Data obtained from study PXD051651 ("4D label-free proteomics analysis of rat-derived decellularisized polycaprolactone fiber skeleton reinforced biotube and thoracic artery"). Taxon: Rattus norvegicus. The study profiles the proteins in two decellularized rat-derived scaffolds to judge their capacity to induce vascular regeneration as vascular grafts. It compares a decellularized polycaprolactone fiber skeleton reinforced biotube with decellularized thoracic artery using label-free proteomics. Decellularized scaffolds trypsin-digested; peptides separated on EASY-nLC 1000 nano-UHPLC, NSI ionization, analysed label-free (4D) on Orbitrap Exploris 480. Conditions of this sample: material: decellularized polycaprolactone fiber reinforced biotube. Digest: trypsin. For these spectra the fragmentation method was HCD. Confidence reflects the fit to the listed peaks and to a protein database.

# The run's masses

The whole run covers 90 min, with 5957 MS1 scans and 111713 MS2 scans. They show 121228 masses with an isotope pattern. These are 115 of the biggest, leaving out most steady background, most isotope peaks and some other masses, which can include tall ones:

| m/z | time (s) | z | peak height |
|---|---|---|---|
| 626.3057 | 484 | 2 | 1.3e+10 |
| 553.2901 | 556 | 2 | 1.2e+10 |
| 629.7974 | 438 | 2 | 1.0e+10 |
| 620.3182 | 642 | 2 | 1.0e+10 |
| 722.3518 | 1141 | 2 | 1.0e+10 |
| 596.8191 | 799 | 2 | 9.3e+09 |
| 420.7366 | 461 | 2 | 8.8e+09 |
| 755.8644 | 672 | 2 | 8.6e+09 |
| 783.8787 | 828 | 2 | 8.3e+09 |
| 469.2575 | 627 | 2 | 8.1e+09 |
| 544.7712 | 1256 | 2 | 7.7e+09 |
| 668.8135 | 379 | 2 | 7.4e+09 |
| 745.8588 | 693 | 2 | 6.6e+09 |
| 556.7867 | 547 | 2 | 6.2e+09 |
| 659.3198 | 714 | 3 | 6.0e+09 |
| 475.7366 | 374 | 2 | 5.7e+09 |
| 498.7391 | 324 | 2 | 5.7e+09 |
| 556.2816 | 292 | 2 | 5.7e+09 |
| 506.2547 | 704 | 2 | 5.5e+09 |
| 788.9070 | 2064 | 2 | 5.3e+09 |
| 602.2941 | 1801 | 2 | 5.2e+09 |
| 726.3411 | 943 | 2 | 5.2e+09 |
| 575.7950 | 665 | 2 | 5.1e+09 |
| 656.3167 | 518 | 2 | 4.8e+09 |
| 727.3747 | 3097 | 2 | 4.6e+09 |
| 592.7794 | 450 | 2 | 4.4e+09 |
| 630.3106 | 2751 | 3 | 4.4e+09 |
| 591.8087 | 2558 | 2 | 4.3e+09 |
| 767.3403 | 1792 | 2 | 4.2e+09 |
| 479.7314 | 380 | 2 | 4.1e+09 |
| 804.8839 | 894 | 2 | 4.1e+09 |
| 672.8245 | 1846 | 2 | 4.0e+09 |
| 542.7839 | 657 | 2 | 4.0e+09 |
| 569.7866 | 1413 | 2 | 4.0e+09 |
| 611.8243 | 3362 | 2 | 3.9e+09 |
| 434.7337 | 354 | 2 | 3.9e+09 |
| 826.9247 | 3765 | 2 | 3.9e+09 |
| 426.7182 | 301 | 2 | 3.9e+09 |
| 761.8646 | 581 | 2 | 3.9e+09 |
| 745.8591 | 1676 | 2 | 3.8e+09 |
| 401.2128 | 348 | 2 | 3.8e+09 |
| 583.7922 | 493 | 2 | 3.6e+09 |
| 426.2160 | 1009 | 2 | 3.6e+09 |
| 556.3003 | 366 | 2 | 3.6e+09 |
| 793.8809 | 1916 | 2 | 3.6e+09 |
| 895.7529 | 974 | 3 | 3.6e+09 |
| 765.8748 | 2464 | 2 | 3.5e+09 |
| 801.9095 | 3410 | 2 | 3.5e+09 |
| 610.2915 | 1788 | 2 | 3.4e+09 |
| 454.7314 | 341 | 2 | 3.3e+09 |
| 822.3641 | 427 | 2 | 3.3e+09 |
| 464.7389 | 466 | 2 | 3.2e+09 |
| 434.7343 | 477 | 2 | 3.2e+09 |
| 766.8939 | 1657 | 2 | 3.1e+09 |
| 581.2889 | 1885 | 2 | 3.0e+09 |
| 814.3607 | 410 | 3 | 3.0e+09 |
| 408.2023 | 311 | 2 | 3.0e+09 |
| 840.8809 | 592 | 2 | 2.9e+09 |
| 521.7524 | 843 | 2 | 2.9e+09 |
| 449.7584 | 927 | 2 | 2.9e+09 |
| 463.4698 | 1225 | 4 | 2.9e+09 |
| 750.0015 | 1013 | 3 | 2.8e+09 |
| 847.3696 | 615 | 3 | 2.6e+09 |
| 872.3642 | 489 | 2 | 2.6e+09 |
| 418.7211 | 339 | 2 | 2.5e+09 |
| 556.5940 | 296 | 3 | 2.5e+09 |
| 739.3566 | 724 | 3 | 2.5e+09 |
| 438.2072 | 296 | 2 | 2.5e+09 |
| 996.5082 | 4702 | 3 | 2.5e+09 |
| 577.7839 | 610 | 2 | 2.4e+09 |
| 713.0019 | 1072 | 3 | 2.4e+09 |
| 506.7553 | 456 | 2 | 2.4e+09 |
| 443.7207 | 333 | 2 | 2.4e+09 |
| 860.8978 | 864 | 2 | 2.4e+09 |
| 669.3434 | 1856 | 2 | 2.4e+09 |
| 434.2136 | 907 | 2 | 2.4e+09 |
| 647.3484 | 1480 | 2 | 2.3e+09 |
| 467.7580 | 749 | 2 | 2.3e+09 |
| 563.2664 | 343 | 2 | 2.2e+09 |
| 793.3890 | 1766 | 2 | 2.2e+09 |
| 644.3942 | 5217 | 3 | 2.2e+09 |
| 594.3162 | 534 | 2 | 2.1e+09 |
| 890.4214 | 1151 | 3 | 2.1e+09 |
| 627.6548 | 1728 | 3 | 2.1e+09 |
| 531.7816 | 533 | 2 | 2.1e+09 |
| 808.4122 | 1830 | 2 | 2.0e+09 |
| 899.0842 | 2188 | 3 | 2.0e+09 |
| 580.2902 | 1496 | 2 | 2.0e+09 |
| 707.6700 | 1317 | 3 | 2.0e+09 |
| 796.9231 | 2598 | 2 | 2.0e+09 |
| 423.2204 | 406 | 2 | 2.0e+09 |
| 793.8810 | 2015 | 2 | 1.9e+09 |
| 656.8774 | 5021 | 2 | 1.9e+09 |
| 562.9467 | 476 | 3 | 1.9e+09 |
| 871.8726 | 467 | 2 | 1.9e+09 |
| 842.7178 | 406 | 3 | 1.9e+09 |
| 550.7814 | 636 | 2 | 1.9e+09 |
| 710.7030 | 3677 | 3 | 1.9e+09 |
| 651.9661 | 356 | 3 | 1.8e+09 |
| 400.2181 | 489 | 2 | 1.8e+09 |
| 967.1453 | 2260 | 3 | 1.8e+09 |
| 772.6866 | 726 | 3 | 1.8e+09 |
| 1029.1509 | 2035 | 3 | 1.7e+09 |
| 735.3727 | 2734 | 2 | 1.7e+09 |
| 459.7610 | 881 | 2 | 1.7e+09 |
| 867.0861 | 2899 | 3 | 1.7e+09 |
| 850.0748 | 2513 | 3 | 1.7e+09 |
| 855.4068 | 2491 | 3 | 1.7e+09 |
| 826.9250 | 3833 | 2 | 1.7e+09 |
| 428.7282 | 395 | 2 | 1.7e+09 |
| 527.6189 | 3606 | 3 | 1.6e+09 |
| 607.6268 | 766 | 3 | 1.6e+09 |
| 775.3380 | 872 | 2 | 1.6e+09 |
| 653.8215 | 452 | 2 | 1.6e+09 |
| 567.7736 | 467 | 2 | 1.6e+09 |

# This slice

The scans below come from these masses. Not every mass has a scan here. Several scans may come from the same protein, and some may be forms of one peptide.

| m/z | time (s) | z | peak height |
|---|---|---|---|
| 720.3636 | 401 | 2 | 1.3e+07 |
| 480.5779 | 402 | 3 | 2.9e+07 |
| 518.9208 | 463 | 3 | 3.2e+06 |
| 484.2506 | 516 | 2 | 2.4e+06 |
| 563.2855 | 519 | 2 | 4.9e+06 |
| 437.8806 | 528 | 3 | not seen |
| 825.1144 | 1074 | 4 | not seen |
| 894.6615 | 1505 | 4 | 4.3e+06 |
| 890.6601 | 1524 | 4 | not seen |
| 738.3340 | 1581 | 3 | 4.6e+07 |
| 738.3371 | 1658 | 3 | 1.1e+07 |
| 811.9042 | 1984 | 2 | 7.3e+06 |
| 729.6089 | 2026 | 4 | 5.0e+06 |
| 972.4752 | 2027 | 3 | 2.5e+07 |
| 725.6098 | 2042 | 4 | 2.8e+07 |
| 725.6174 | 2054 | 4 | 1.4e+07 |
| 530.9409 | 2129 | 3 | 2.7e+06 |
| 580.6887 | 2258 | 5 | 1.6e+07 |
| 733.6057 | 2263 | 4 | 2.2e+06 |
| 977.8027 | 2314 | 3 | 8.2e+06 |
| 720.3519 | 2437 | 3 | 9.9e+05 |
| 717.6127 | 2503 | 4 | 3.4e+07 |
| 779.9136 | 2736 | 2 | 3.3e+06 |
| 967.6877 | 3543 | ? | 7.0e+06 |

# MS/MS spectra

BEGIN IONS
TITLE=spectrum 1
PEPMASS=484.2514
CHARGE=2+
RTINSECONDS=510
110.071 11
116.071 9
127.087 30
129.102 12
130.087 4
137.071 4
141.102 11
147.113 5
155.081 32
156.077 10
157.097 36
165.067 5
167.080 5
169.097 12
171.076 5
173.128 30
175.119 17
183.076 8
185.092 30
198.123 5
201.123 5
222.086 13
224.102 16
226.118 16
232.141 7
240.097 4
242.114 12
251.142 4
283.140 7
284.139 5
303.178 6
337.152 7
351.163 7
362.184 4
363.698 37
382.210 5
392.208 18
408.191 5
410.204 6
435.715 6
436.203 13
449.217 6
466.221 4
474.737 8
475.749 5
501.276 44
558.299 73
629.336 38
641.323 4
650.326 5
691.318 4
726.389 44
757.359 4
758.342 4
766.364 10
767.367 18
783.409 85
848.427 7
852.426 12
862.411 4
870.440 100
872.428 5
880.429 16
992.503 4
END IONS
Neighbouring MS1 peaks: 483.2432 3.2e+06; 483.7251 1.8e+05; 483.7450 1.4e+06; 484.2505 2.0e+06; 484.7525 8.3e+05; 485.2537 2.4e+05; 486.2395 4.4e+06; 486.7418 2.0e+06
Likeliest peptide: PSGPAGPTGAR
ID confidence: high, 99%
Annotated peaks:
175.119  y1
303.178  y3
501.276  y5
251.142  y5²⁺
558.299  y6
629.336  y7
726.389  y8
363.698  y8²⁺
783.409  y9
392.208  y9²⁺
870.440  y10
185.092  b2
242.114  b3
410.204  b5
852.426  y10-H2O
167.080  b2-H2O
224.102  b3-H2O
449.217  b6-H2O
157.097  a2
382.210  a5
127.087  int(GP-CO)
141.102  int(PA-CO)
155.081  int(GP)
169.097  int(PA)
226.118  int(GPA)
283.140  int(GPAG)

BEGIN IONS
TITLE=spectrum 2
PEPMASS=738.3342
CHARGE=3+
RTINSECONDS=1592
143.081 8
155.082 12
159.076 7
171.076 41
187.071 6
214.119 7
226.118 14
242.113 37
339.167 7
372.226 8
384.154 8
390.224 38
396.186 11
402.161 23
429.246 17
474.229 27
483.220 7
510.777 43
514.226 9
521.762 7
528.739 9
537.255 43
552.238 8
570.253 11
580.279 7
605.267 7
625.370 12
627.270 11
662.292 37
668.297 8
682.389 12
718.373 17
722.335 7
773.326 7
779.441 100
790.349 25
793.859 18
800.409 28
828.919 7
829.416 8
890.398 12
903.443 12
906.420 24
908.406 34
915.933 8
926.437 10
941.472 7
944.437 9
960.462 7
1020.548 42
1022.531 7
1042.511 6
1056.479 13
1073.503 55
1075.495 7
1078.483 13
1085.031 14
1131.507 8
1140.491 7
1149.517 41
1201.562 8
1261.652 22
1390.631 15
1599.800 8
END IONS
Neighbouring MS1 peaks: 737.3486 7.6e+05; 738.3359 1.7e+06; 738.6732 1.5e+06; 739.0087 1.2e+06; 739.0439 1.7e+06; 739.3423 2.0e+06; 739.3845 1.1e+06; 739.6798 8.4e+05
Likeliest peptide: GDTGAPGAP(ox)GSQGAP(ox)GLQGMP(ox)GER
ID confidence: very low, 35%
Other contenders: none of these (medium, 65%)
Annotated peaks:
474.229  y4
605.267  y5
662.292  y6
790.349  y7
903.443  y8
960.462  y9
1073.503  y10
537.255  y10²⁺
1201.562  y12
793.859  y16²⁺
906.420  y19²⁺
1078.483  y23²⁺
402.161  b5
627.270  b8
1140.491  b14
773.326  y7-NH3
1056.479  y10-NH3
528.739  y10-NH3²⁺
384.154  b5-H2O
226.118  int(GAP)
242.113  int(GAP(ox))
339.167  int(PGAP(ox))
396.186  int(PGAP(ox)G)
483.220  int(PGAP(ox)GS)
514.226  int(P(ox)GSQGA)

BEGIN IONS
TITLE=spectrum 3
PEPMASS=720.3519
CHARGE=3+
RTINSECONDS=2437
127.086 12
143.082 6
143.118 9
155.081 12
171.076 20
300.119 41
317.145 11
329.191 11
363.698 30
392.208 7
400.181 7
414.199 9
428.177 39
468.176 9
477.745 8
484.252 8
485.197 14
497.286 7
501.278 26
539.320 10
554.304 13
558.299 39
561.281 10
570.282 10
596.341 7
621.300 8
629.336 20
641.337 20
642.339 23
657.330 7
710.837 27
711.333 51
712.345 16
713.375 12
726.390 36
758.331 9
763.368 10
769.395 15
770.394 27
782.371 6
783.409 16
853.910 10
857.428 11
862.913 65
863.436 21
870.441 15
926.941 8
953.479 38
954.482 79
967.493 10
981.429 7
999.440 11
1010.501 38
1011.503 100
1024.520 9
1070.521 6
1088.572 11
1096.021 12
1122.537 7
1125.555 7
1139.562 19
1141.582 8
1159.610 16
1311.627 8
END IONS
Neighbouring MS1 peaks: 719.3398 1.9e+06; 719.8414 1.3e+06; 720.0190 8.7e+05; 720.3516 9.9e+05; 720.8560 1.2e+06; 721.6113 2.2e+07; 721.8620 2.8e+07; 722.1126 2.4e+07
Relative to scan 1, this peptide measures about 1191.55 Da heavier. Recurring here: that scan's y5, y6, y7, y8, y8²⁺, y9, y9²⁺ and y10.
Likeliest peptide: PGPAGAPGDKGETGPSGPAGPTGAR
ID confidence: high, 99%
Annotated peaks:
501.278  y5
558.299  y6
629.336  y7
726.390  y8
363.698  y8²⁺
783.409  y9
392.208  y9²⁺
870.441  y10
967.493  y11
484.252  y11²⁺
1024.520  y12
1125.555  y13
1311.627  y15
155.081  b2
127.086  a2

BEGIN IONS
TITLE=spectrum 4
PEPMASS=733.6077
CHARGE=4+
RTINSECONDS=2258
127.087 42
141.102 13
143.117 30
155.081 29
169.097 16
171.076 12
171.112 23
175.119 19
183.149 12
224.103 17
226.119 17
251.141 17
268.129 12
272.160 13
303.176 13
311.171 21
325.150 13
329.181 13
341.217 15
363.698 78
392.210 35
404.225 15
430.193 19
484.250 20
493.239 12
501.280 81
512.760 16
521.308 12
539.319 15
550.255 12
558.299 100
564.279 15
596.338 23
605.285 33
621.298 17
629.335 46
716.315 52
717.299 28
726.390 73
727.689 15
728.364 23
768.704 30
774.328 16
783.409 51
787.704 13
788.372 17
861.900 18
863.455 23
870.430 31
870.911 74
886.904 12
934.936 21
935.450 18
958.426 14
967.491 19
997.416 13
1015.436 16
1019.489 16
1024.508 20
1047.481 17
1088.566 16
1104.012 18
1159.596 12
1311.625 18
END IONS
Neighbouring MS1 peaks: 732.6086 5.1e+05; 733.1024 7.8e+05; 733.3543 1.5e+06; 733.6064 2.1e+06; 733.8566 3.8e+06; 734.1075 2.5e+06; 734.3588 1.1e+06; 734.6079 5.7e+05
Likeliest peptide: unidentified

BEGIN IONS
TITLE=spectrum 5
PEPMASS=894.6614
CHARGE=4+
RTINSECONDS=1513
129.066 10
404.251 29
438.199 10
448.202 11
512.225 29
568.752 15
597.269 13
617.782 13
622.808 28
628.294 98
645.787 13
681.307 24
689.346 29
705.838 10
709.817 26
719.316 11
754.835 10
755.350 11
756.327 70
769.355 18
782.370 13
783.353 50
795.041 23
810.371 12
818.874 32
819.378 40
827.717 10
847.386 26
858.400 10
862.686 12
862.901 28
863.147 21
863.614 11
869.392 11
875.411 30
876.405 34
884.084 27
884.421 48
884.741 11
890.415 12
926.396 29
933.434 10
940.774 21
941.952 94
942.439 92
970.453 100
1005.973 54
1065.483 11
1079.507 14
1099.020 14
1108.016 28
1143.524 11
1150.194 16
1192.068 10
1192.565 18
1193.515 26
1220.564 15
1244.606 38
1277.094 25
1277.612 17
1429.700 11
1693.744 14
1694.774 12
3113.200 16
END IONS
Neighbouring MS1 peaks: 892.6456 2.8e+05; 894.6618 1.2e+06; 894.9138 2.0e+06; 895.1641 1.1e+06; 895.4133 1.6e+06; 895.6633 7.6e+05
Likeliest peptide: GAP(ox)GDRGEP(ox)GPP(ox)GPAGFAGPP(ox)GADGQP(ox)GAKGEP(ox)GDTGVK
ID confidence: very low, 35%
Other contenders: none of these (medium, 65%)
Annotated peaks:
404.251  y4
689.346  y7
875.411  y9
1244.606  y13
622.808  y13²⁺
1429.700  y15
941.952  y20²⁺
628.294  y20³⁺
970.453  y21²⁺
1005.973  y22²⁺
1079.507  y23²⁺
1108.016  y24²⁺
1143.524  y25²⁺
1192.068  y26²⁺
795.041  y26³⁺
1220.564  y27²⁺
1277.094  y28²⁺
884.084  y29³⁺
940.774  y31³⁺
129.066  b2
756.327  b8
926.396  b10
512.225  b11²⁺
568.752  b12²⁺
1193.515  b13
597.269  b13²⁺
645.787  b14²⁺
681.307  b15²⁺
709.817  b16²⁺
783.353  b17²⁺
818.874  b18²⁺
1693.744  b19
847.386  b19²⁺
884.421  y19-H2O²⁺
933.434  y20-NH3²⁺
1099.020  y24-H2O²⁺
810.371  b18-NH3²⁺
890.415  precursor-NH3⁴⁺
438.199  int(P(ox)GPP(ox)G)
819.378  b18²⁺ iso1
1192.565  y26²⁺ iso1

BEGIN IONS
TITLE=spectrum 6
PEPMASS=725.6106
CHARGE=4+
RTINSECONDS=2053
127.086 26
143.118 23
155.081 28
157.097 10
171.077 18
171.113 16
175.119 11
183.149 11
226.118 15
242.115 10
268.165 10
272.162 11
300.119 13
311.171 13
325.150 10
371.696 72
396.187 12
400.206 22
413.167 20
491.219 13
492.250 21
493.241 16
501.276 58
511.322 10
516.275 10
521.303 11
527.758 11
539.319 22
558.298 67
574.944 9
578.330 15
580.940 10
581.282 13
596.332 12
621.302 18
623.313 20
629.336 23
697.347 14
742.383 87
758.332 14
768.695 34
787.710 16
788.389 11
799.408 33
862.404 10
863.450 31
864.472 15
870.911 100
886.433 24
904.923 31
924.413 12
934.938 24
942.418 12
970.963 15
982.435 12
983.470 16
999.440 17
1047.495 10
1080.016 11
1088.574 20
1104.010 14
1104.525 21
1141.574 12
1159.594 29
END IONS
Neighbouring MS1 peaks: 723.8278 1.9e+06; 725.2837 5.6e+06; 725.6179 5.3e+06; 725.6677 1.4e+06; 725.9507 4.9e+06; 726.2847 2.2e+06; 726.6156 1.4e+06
Relative to scan 3, this peptide measures about 740.38 Da heavier. The peaks in common include that scan's y5, y6 and y7.
Likeliest peptide: GLTGPIGPP(ox)GPAGAP(ox)GDKGETGPSGP(ox)AGPTGAR
ID confidence: medium, 70%
Other contenders: none of these (very low, 30%)
Annotated peaks:
175.119  y1
501.276  y5
558.298  y6
629.336  y7
742.383  y8
371.696  y8²⁺
799.408  y9
400.206  y9²⁺
886.433  y10
492.250  y11²⁺
870.911  y19²⁺
580.940  y19³⁺
934.938  y21²⁺
1047.495  y24²⁺
1104.010  y25²⁺
768.695  y26³⁺
787.710  y27³⁺
171.113  b2
272.162  b3
539.319  b6
596.332  b7
863.450  b10
1088.574  b13
862.404  y19-NH3²⁺
311.171  b4-H2O
521.303  b6-H2O
578.330  b7-H2O
143.118  a2
511.322  a6
127.086  int(GP-CO)
155.081  int(GP)
171.077  int(P(ox)G)
226.118  int(GPA)
242.115  int(GAP(ox))
268.165  int(GPI)
325.150  int(GPP(ox)G)
396.187  int(P(ox)GPAG)
493.241  int(PP(ox)GPAG)

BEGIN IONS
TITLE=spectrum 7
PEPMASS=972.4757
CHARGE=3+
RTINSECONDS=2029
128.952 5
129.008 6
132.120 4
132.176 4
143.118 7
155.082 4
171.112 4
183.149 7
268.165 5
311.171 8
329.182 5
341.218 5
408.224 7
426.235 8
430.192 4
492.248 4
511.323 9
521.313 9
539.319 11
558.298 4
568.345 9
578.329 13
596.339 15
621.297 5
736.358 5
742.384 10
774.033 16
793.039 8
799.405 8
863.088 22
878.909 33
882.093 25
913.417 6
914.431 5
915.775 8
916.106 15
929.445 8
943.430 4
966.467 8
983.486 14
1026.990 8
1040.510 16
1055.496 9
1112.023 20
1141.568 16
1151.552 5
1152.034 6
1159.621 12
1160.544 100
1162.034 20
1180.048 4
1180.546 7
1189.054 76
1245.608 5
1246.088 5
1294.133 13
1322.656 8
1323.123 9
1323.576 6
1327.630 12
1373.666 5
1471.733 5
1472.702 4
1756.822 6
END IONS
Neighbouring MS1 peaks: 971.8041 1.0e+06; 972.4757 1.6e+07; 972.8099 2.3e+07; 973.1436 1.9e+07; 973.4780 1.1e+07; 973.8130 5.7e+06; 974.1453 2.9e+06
Likeliest peptide: none found

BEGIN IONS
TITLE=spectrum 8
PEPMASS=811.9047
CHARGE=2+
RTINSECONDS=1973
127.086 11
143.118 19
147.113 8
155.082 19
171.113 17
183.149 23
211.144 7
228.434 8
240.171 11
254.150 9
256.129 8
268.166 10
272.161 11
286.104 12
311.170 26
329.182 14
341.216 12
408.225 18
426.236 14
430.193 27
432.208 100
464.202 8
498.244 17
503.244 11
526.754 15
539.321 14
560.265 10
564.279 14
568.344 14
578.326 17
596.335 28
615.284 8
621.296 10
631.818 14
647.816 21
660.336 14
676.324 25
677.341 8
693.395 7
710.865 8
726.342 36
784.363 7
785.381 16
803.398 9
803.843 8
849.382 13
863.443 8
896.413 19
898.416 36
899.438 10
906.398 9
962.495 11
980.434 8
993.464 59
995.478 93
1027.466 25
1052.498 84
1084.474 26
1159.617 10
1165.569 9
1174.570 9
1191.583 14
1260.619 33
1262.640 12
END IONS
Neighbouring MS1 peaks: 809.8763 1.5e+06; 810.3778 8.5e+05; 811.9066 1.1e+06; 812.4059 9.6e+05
Likeliest peptide: GLTGPIGP(ox)P(ox)GP(ox)AGAP(ox)GDK
ID confidence: medium, 70%
Other contenders: none of these (very low, 30%)
Annotated peaks:
147.113  y1
432.208  y4
503.244  y5
560.265  y6
1027.466  y11
1084.474  y12
647.816  y14²⁺
676.324  y15²⁺
171.113  b2
272.161  b3
329.182  b4
426.236  b5
539.321  b6
596.335  b7
1191.583  b14
726.342  y8-H2O
896.413  y10-H2O
254.150  b3-H2O
311.170  b4-H2O
408.225  b5-H2O
578.326  b7-H2O
143.118  a2
568.344  a7
803.398  precursor-NH3²⁺
127.086  int(GP-CO)
155.082  int(GP)
183.149  int(PI-CO)
211.144  int(PI)
256.129  int(TGP)
268.166  int(GPI)
286.104  int(P(ox)GD)

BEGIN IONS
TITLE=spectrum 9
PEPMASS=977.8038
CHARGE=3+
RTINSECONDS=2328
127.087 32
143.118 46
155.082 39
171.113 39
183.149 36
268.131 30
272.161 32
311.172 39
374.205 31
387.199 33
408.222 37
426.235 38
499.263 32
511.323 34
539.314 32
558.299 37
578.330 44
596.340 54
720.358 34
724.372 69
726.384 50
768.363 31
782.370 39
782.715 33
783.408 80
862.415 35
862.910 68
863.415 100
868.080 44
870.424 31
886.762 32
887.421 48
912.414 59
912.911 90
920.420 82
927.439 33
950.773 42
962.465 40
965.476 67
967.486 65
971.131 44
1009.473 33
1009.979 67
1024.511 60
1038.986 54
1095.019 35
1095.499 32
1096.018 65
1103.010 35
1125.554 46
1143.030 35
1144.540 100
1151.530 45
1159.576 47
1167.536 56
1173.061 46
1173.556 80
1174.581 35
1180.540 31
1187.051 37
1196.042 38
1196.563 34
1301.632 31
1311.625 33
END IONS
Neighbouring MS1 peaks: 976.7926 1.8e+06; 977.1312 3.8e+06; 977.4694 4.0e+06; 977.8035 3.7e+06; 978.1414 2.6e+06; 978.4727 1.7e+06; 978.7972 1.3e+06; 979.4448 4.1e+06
Likeliest peptide: unassigned

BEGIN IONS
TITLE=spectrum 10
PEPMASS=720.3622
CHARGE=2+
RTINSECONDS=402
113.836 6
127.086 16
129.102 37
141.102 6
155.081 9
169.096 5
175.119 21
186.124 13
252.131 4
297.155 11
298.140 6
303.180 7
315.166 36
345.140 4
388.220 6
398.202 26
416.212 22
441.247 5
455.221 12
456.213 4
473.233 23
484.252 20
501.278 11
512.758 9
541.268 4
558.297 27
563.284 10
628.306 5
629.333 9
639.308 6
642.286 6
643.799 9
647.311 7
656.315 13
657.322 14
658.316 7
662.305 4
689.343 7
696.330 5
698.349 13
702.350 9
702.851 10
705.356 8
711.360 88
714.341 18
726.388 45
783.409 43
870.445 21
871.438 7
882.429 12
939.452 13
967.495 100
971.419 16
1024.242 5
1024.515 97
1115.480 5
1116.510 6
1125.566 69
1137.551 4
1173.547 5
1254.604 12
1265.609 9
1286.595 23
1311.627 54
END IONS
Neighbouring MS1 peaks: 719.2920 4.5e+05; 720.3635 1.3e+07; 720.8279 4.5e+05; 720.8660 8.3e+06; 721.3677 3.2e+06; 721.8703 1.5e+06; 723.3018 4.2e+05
Compared with scan 1, the neutral mass is about 472.22 Da heavier. Shared peaks include scan 1's y1, y3, y5, y6, y7, y8, y9 and y10. Shifted by that mass: that scan's b2 to 657.322 (b7 here), b3 to 714.341 (b8 here), b5 to 882.429 (b10 here).
Likeliest peptide: KGETGPSGPAGPTGAR
ID confidence: high, 99%
Annotated peaks:
175.119  y1
303.180  y3
501.278  y5
558.297  y6
629.333  y7
726.388  y8
783.409  y9
870.445  y10
967.495  y11
484.252  y11²⁺
1024.515  y12
512.758  y12²⁺
1125.566  y13
563.284  y13²⁺
1254.604  y14
1311.627  y15
656.315  y15²⁺
186.124  b2
315.166  b3
416.212  b4
473.233  b5
657.322  b7
714.341  b8
882.429  b10
939.452  b11
1137.551  b13
1265.609  b15
541.268  y6-NH3
647.311  y15-H2O²⁺
169.096  b2-NH3
297.155  b3-H2O
298.140  b3-NH3
398.202  b4-H2O
455.221  b5-H2O
456.213  b5-NH3
639.308  b7-H2O
696.330  b8-H2O
388.220  a4
711.360  precursor-H2O²⁺
127.086  int(GP-CO)
155.081  int(GP)
345.140  int(GETG)

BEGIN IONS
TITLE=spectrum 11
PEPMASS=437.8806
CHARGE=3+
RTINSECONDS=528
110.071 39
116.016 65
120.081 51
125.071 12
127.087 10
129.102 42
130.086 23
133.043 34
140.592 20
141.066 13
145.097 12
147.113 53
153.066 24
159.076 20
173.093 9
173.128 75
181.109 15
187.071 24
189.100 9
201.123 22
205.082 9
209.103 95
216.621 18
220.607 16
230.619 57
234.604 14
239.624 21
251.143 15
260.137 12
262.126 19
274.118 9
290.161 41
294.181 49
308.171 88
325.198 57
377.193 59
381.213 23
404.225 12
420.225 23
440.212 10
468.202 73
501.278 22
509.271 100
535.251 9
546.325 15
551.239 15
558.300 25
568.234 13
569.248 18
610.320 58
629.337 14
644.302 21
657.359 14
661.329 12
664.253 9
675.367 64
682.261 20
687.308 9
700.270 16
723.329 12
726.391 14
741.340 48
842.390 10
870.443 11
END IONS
Compared with scan 10, the neutral mass is about 128.09 Da lighter. Recurring here: scan 10's y5, y6, y7, y8 and y10. Shifted by that mass: scan 10's b3 to 187.071 (b2 here).
Likeliest peptide: GETGPSGPAGPTGAR
ID confidence: fairly high, 90%
Annotated peaks:
404.225  y4
501.278  y5
251.143  y5²⁺
558.300  y6
629.337  y7
726.391  y8
870.443  y10
187.071  b2
568.234  b7-H2O
159.076  a2

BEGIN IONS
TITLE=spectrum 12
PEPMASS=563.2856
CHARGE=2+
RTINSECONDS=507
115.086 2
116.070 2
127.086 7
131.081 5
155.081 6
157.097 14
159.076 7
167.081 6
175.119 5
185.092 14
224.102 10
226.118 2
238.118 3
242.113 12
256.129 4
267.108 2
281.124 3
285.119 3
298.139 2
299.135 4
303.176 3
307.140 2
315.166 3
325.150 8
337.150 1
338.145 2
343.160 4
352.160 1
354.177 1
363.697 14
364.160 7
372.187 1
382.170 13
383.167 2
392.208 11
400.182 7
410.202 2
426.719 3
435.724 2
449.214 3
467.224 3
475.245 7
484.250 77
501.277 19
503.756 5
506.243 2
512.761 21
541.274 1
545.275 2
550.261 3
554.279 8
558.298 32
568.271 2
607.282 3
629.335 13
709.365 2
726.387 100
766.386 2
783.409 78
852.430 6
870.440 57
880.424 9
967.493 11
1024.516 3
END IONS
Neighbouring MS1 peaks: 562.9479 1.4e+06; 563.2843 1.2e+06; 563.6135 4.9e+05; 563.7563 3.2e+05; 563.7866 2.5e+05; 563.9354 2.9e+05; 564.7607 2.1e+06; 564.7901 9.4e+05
Compared with scan 1, the neutral mass is about 158.07 Da heavier. Recurring here: that scan's y5, y6, y7, y8, y8²⁺, y9, y9²⁺ and y10. Moved by the same mass: scan 1's b2 to 343.160 (b4 here), b3 to 400.182 (b5 here), b5 to 568.271 (b7 here).
Likeliest peptide: TGPSGPAGPTGAR
ID confidence: high, 99%
Annotated peaks:
175.119  y1
303.176  y3
501.277  y5
558.298  y6
629.335  y7
726.387  y8
363.697  y8²⁺
783.409  y9
392.208  y9²⁺
870.440  y10
435.724  y10²⁺
967.493  y11
484.250  y11²⁺
1024.516  y12
512.761  y12²⁺
159.076  b2
256.129  b3
343.160  b4
400.182  b5
568.271  b7
541.274  y6-NH3
709.365  y8-NH3
766.386  y9-NH3
852.430  y10-H2O
426.719  y10-H2O²⁺
475.245  y11-H2O²⁺
503.756  y12-H2O²⁺
238.118  b3-H2O
325.150  b4-H2O
382.170  b5-H2O
550.261  b7-H2O
607.282  b8-H2O
131.081  a2
315.166  a4
372.187  a5
554.279  precursor-H2O²⁺
127.086  int(GP-CO)
155.081  int(GP)
157.097  int(PS-CO)
167.081  int(PS-H2O)
185.092  int(PS)
224.102  int(GPS-H2O)
226.118  int(GPA)
242.113  int(GPS)
299.135  int(GPSG)
410.202  int(PSGPA)
467.224  int(PSGPAG)

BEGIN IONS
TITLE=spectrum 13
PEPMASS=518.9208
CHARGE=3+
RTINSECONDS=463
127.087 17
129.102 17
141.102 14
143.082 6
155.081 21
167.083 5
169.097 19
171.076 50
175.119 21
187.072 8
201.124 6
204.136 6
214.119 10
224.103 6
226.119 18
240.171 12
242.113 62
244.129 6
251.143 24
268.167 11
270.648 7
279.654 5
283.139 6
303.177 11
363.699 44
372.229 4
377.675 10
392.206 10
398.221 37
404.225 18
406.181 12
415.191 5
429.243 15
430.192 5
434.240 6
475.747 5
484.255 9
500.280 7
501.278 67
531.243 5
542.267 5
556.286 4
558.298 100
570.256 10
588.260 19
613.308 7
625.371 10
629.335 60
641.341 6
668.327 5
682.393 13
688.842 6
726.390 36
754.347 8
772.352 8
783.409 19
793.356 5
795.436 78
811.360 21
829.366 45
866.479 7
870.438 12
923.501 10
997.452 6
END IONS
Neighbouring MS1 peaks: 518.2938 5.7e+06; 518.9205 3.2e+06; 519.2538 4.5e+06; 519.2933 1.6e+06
Against scan 10, the neutral mass is about 115.03 Da heavier. Shared peaks include scan 10's y3, y5, y6, y7, y8, y9, y10 and y11²⁺. Shifted by that mass: scan 10's b3 to 430.192 (b4 here), b4 to 531.243 (b5 here), b5 to 588.260 (b6 here), b7 to 772.352 (b8 here), b8 to 829.366 (b9 here).
Likeliest peptide: DKGETGPSGPAGPTGAR
ID confidence: high, 99%
Annotated peaks:
175.119  y1
303.177  y3
404.225  y4
501.278  y5
251.143  y5²⁺
558.298  y6
279.654  y6²⁺
629.335  y7
726.390  y8
363.699  y8²⁺
783.409  y9
392.206  y9²⁺
870.438  y10
484.255  y11²⁺
244.129  b2
430.192  b4
531.243  b5
588.260  b6
772.352  b8
829.366  b9
415.191  b9²⁺
997.452  b11
270.648  y6-H2O²⁺
226.119  b2-H2O
283.139  b3-H2O
570.256  b6-H2O
754.347  b8-H2O
377.675  b8-H2O²⁺
811.360  b9-H2O
406.181  b9-H2O²⁺
127.087  int(GP-CO)
141.102  int(PA-CO)
155.081  int(GP)
169.097  int(PA)
187.072  int(GE)
224.103  int(GPS-H2O)
242.113  int(GPS)

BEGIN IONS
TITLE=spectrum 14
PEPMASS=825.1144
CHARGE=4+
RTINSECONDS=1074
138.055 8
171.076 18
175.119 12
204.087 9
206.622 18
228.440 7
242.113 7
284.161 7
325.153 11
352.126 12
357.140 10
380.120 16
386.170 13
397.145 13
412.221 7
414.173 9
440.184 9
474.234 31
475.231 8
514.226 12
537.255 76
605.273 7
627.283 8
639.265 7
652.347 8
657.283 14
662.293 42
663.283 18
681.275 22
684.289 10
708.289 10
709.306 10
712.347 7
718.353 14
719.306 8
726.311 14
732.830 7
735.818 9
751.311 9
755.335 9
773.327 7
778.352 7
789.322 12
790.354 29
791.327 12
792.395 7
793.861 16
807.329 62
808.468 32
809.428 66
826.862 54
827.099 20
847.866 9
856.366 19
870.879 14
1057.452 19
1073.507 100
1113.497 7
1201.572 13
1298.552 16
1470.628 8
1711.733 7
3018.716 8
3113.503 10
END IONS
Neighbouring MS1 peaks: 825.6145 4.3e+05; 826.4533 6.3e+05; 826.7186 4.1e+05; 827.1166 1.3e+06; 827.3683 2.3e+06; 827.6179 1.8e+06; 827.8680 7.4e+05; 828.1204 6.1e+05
Likeliest peptide: GNNGAP(ox)GNDGAKGDTGAP(ox)GAP(ox)GSQGAP(ox)GLQGMP(ox)GER
ID confidence: very low, 35%
Other contenders: none of these (medium, 65%)
Annotated peaks:
175.119  y1
474.234  y4
605.273  y5
662.293  y6
790.354  y7
1073.507  y10
537.255  y10²⁺
1201.572  y12
793.861  y16²⁺
414.173  b5
1470.628  b17
735.818  b17²⁺
1711.733  b20
856.366  b20²⁺
773.327  y7-NH3
397.145  b5-NH3
663.283  b15-NH3²⁺
847.866  b20-NH3²⁺
242.113  int(GAP(ox))
284.161  int(P(ox)GL)
386.170  int(P(ox)GSQ)
412.221  int(P(ox)GLQ)
514.226  int(P(ox)GSQGA)

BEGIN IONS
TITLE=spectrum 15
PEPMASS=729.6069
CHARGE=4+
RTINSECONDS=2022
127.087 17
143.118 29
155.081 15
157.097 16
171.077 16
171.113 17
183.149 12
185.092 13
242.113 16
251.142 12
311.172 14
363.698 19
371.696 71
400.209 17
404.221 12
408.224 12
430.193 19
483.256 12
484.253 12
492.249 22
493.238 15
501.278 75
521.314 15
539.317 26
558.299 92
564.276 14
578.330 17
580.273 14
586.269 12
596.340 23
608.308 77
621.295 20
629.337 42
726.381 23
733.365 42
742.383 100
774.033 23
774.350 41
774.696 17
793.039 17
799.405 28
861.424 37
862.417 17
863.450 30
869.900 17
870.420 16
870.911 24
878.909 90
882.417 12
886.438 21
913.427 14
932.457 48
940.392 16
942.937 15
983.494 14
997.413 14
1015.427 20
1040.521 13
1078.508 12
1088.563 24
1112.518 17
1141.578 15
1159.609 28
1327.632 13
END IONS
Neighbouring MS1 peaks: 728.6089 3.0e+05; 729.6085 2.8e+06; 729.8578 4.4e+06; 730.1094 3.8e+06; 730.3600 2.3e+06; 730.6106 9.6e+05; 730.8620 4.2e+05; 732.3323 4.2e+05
Likeliest peptide: unidentified

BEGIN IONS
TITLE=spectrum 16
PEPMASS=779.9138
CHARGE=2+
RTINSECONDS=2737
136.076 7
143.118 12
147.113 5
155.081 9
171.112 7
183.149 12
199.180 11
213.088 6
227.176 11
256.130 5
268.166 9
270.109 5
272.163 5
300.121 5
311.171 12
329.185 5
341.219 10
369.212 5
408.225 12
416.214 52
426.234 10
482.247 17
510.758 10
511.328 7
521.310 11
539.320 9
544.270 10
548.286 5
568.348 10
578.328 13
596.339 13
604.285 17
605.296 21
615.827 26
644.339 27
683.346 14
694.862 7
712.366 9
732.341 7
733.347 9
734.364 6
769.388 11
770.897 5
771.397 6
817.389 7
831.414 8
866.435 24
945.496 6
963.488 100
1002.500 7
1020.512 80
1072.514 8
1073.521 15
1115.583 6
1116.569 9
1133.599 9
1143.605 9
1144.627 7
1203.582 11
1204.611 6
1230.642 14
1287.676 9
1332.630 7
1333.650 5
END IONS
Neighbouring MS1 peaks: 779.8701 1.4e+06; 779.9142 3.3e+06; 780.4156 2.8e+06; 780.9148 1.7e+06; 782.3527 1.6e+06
Likeliest peptide: GLTGPIGPPGPAGAPGDK
ID confidence: high, 99%
Annotated peaks:
147.113  y1
416.214  y4
544.270  y6
712.366  y8
769.388  y9
866.435  y10
963.488  y11
482.247  y11²⁺
1020.512  y12
510.758  y12²⁺
1133.599  y13
1230.642  y14
615.827  y14²⁺
1287.676  y15
644.339  y15²⁺
694.862  y16²⁺
171.112  b2
272.163  b3
329.185  b4
426.234  b5
539.320  b6
596.339  b7
1143.605  b14
1002.500  y12-H2O
1115.583  y13-H2O
1116.569  y13-NH3
311.171  b4-H2O
408.225  b5-H2O
521.310  b6-H2O
578.328  b7-H2O
143.118  a2
568.348  a7
771.397  precursor-NH3²⁺
155.081  int(GP)
256.130  int(TGP)
268.166  int(GPI)
270.109  int(PGD)
369.212  int(LTGP)

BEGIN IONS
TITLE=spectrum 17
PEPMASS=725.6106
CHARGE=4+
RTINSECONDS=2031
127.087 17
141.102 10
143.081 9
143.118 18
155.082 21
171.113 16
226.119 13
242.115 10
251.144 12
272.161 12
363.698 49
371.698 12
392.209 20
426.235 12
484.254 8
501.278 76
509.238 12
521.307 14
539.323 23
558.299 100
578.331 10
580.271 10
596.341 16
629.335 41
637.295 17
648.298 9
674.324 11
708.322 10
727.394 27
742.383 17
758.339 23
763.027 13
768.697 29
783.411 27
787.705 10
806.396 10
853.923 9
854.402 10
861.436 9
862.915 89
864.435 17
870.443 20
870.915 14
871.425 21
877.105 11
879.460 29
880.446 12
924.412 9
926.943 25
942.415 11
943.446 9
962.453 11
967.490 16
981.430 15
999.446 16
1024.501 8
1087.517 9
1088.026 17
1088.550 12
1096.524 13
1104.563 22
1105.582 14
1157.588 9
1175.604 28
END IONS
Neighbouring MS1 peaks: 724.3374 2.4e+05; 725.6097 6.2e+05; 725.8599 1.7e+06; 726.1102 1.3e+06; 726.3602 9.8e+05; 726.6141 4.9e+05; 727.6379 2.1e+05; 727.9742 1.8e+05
Compared with scan 3, this peptide measures about 740.38 Da heavier. The peaks in common include scan 3's y7, y8²⁺, y9, y9²⁺, y10, y11, y11²⁺ and y12.
Likeliest peptide: GLTGPIGP(ox)P(ox)GPAGAP(ox)GDKGETGPSGPAGPTGAR
ID confidence: low, 55%
Other contenders: GLTGPIGPP(ox)GP(ox)AGAP(ox)GDKGETGPSGPAGPTGAR (very low, 15%); none of these (very low, 30%)
Annotated peaks, assuming the first:
501.278  y5
251.144  y5²⁺
558.299  y6
629.335  y7
363.698  y8²⁺
783.411  y9
392.209  y9²⁺
870.443  y10
967.490  y11
484.254  y11²⁺
1024.501  y12
806.396  y18²⁺
862.915  y19²⁺
926.943  y21²⁺
962.453  y22²⁺
674.324  y23³⁺
768.697  y26³⁺
787.705  y27³⁺
171.113  b2
272.161  b3
426.235  b5
539.323  b6
596.341  b7
879.460  b10
1104.563  b13
1175.604  b14
1087.517  b25²⁺
854.402  y19-NH3²⁺
521.307  b6-H2O
578.331  b7-H2O
861.436  b10-H2O
1157.588  b14-H2O
143.118  a2
127.087  int(GP-CO)
155.082  int(GP)
226.119  int(GPA)
242.115  int(GAP(ox))
509.238  int(P(ox)P(ox)GPAG)
1088.026  b25²⁺ iso1

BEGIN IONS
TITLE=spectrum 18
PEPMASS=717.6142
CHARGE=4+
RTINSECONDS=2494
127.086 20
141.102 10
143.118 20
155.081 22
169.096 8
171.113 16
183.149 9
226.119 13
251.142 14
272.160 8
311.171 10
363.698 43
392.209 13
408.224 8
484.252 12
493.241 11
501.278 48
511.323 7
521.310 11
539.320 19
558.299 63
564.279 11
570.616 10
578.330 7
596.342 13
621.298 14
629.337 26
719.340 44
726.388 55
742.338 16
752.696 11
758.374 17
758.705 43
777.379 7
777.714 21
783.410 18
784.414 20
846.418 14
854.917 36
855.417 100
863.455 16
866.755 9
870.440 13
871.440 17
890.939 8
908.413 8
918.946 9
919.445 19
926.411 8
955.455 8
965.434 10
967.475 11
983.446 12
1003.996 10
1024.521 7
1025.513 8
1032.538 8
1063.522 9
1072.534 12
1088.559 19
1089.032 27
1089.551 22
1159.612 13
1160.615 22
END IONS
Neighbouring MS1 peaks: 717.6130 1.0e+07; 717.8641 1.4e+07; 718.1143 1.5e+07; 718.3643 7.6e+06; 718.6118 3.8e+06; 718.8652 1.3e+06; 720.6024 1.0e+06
Compared with scan 3, the neutral mass is about 708.39 Da heavier. Shared peaks include scan 3's y7, y8, y8²⁺, y9, y9²⁺, y10, y11²⁺ and y12. Moved by the same mass: that scan's b2 to 863.455 (b10 here).
Likeliest peptide: GLTGPIGPP(ox)GPAGAPGDKGETGPSGPAGPTGAR
ID confidence: medium, 65%
Other contenders: none of these (very low, 35%)
Annotated peaks:
501.278  y5
251.142  y5²⁺
558.299  y6
629.337  y7
726.388  y8
363.698  y8²⁺
783.410  y9
392.209  y9²⁺
870.440  y10
484.252  y11²⁺
1024.521  y12
854.917  y19²⁺
918.946  y21²⁺
171.113  b2
272.160  b3
539.320  b6
596.342  b7
863.455  b10
1159.612  b14
311.171  b4-H2O
408.224  b5-H2O
521.310  b6-H2O
578.330  b7-H2O
143.118  a2
511.323  a6
127.086  int(GP-CO)
141.102  int(PA-CO)
155.081  int(GP)
169.096  int(PA)
226.119  int(GPA)
493.241  int(PP(ox)GPAG)
919.445  y21²⁺ iso1

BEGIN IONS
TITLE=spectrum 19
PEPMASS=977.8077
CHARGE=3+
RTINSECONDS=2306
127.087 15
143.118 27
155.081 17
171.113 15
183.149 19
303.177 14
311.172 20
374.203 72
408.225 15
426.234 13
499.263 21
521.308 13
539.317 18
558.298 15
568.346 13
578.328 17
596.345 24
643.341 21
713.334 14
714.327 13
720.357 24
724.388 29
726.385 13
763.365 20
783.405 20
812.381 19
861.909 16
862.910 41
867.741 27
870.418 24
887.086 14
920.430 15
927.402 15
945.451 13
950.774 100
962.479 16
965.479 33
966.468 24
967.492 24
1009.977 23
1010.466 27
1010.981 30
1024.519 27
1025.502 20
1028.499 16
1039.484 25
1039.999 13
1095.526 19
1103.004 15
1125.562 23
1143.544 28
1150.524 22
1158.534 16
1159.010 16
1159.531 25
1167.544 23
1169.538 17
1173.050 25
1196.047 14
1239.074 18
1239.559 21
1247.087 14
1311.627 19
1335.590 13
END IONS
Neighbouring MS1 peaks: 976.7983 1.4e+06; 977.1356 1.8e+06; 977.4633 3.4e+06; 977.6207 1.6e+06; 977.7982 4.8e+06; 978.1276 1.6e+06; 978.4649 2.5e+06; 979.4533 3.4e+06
Likeliest peptide: unidentified

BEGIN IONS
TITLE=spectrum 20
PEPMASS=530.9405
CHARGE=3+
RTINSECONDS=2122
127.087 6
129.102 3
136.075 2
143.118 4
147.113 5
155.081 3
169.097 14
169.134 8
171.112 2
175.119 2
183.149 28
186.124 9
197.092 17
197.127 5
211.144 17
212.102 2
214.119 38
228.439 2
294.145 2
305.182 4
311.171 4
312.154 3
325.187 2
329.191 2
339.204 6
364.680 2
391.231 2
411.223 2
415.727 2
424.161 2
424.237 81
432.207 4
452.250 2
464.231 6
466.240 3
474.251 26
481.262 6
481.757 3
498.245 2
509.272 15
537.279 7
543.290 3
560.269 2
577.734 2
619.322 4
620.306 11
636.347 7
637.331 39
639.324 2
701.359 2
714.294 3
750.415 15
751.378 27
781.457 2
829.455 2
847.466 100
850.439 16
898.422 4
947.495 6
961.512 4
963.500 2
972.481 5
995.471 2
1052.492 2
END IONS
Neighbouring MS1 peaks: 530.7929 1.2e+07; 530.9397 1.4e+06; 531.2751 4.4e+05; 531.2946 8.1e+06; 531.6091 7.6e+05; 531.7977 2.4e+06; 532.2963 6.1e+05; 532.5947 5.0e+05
Likeliest peptide: GLTGPIGPP(ox)GPAGAP(ox)GDK
ID confidence: very low, 35%
Other contenders: none of these (medium, 65%)
Annotated peaks:
147.113  y1
432.207  y4
560.269  y6
364.680  y8²⁺
898.422  y10
995.471  y11
498.245  y11²⁺
1052.492  y12
171.112  b2
129.102  y1-H2O
311.171  b4-H2O
143.118  a2

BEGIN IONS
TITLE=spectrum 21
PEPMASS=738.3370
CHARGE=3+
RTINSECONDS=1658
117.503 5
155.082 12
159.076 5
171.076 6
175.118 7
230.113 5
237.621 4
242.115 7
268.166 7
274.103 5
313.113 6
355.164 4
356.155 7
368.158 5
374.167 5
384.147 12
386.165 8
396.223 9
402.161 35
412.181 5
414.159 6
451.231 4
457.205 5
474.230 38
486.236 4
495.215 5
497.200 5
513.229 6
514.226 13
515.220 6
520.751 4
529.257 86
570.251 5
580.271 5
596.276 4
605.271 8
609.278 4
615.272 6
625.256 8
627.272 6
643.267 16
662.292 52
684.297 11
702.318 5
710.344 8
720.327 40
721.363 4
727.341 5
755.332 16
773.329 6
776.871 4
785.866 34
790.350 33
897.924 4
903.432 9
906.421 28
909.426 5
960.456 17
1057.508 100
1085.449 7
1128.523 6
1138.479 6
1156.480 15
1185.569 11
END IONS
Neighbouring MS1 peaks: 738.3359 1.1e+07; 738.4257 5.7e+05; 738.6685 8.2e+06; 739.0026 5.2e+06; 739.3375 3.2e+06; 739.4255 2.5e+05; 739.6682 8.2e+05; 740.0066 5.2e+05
Likeliest peptide: GDTGAP(ox)GAP(ox)GSQGAPGLQGMP(ox)GER
ID confidence: medium, 75%
Other contenders: none of these (very low, 25%)
Annotated peaks:
175.118  y1
474.230  y4
237.621  y4²⁺
605.271  y5
662.292  y6
790.350  y7
903.432  y8
960.456  y9
1057.508  y10
529.257  y10²⁺
1185.569  y12
785.866  y16²⁺
906.421  y19²⁺
274.103  b3
402.161  b5
643.267  b8
1085.449  b13
1156.480  b14
457.205  y4-NH3
773.329  y7-NH3
313.113  b4-H2O
384.147  b5-H2O
497.200  b6-H2O
625.256  b8-H2O
1138.479  b14-H2O
374.167  a5
615.272  a8
155.082  int(PG)
159.076  int(TG)
171.076  int(P(ox)G)
230.113  int(TGA)
242.115  int(GAP(ox))
268.166  int(PGL)
355.164  int(P(ox)GAP(ox))
386.165  int(P(ox)GSQ)
396.223  int(PGLQ)
412.181  int(P(ox)GAP(ox)G)
514.226  int(P(ox)GSQGA)

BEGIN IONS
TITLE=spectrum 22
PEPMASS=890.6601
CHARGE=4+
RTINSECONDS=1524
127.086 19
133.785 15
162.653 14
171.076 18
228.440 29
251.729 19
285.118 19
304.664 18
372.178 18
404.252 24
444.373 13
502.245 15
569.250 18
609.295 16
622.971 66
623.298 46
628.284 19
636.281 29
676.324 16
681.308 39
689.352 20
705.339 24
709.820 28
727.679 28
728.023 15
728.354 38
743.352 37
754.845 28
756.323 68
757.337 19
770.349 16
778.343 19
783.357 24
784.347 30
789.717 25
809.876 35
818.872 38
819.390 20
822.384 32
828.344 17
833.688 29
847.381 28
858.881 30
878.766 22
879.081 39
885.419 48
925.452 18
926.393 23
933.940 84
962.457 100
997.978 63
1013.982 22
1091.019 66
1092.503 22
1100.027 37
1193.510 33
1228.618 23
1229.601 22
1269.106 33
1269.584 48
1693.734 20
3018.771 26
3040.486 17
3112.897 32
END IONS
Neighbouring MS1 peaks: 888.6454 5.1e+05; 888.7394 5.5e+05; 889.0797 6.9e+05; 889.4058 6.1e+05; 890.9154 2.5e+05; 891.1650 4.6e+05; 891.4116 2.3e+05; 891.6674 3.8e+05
Likeliest peptide: GAP(ox)GDRGEP(ox)GPP(ox)GPAGFAGPP(ox)GADGQPGAKGEP(ox)GDTGVK
ID confidence: very low, 30%
Other contenders: none of these (medium, 70%)
Annotated peaks:
404.252  y4
689.352  y7
1228.618  y13
885.419  y19²⁺
933.940  y20²⁺
622.971  y20³⁺
962.457  y21²⁺
997.978  y22²⁺
1100.027  y24²⁺
789.717  y26³⁺
1269.106  y28²⁺
878.766  y29³⁺
756.323  b8
926.393  b10
1193.510  b13
681.308  b15²⁺
709.820  b16²⁺
783.357  b17²⁺
818.872  b18²⁺
1693.734  b19
847.381  b19²⁺
502.245  y5-NH3
1091.019  y24-H2O²⁺
809.876  b18-H2O²⁺
171.076  int(P(ox)G)

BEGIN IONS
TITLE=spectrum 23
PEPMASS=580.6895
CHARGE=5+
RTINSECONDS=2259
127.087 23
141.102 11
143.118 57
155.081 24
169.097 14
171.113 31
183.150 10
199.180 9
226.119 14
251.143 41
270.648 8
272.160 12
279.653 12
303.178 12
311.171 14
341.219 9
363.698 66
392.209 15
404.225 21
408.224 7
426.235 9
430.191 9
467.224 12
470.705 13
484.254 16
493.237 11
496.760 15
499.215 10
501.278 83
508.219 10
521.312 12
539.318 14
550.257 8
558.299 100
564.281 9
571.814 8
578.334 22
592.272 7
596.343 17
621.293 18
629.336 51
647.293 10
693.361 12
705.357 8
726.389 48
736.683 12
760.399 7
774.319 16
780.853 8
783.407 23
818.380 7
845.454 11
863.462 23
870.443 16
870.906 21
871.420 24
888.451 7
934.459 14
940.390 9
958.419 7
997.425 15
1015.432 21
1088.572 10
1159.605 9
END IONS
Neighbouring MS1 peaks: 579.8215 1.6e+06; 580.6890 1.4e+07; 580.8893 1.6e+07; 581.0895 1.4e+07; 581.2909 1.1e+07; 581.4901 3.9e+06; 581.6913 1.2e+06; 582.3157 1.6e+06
Relative to scan 3, this peptide measures about 740.38 Da heavier. Recurring here: scan 3's y5, y6, y7, y8, y8²⁺, y9, y9²⁺ and y10.
Likeliest peptide: GLTGPIGPP(ox)GPAGAP(ox)GDKGETGP(ox)SGPAGPTGAR
ID confidence: medium, 70%
Other contenders: none of these (very low, 30%)
Annotated peaks:
303.178  y3
404.225  y4
501.278  y5
251.143  y5²⁺
558.299  y6
279.653  y6²⁺
629.336  y7
726.389  y8
363.698  y8²⁺
783.407  y9
392.209  y9²⁺
870.443  y10
870.906  y19²⁺
171.113  b2
272.160  b3
426.235  b5
539.318  b6
596.343  b7
863.462  b10
1088.572  b13
1159.605  b14
484.254  y5-NH3
270.648  y6-H2O²⁺
311.171  b4-H2O
408.224  b5-H2O
521.312  b6-H2O
578.334  b7-H2O
845.454  b10-H2O
871.420  b20-NH3²⁺
143.118  a2
127.087  int(GP-CO)
141.102  int(PA-CO)
155.081  int(GP)
169.097  int(PA)
226.119  int(GPA)
430.191  int(DKGE)
467.224  int(P(ox)GPAGA)
493.237  int(PP(ox)GPAG)

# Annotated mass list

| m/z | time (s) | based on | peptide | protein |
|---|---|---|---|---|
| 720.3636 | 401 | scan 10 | KGETGPSGPAGPTGAR | Col1a1 |
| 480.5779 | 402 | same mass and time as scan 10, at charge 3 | KGETGPSGPAGPTGAR | Col1a1 |
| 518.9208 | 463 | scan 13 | DKGETGPSGPAGPTGAR | Col1a1 |
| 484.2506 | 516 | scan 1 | PSGPAGPTGAR | Col1a1 |
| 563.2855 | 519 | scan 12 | TGPSGPAGPTGAR | Col1a1 |
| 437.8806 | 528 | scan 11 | GETGPSGPAGPTGAR | Col1a1 |
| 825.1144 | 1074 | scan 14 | GNNGAP(ox)GNDGAKGDTGAP(ox)GAP(ox)GSQGAP(ox)GLQGMP(ox)GER (only a guess) | Col1a1, if the peptide is right |
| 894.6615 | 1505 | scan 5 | GAP(ox)GDRGEP(ox)GPP(ox)GPAGFAGPP(ox)GADGQP(ox)GAKGEP(ox)GDTGVK (only a guess) | Col1a1, if the peptide is right |
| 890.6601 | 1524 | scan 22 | GAP(ox)GDRGEP(ox)GPP(ox)GPAGFAGPP(ox)GADGQPGAKGEP(ox)GDTGVK (only a guess) | Col1a1, if the peptide is right |
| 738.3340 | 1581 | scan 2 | GDTGAPGAP(ox)GSQGAP(ox)GLQGMP(ox)GER (only a guess) | Col1a1, if the peptide is right |
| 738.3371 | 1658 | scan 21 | GDTGAP(ox)GAP(ox)GSQGAPGLQGMP(ox)GER (uncertain) | Col1a1, if the peptide is right |
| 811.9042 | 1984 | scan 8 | GLTGPIGP(ox)P(ox)GP(ox)AGAP(ox)GDK (uncertain) | Col1a1, if the peptide is right |
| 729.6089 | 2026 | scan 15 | unlabelled | - |
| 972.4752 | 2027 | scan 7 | unlabelled | - |
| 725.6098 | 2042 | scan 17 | GLTGPIGP(ox)P(ox)GPAGAP(ox)GDKGETGPSGPAGPTGAR (uncertain) | Col1a1, if the peptide is right |
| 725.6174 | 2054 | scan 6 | GLTGPIGPP(ox)GPAGAP(ox)GDKGETGPSGP(ox)AGPTGAR (uncertain) | Col1a1, if the peptide is right |
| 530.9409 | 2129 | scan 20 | GLTGPIGPP(ox)GPAGAP(ox)GDK (only a guess) | Col1a1, if the peptide is right |
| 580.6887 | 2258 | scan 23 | GLTGPIGPP(ox)GPAGAP(ox)GDKGETGP(ox)SGPAGPTGAR (uncertain) | Col1a1, if the peptide is right |
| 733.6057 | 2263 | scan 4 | unlabelled | - |
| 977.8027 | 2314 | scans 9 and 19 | unlabelled | - |
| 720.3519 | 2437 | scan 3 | PGPAGAPGDKGETGPSGPAGPTGAR | Col1a1 |
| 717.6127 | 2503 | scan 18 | GLTGPIGPP(ox)GPAGAPGDKGETGPSGPAGPTGAR (uncertain) | Col1a1, if the peptide is right |
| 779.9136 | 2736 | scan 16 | GLTGPIGPPGPAGAPGDK | Col1a1 |
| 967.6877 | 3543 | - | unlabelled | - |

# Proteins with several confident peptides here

- Scans 1, 3, 10, 11, 12, 13 and 16: 7 peptides of Collagen alpha-1(I) chain (Col1a1, P02454). These scans cover residues 753-785 of its 1453 residues. Scans 2, 5, 6, 8, 14, 17, 18, 20, 21, 22 and 23 may belong here too.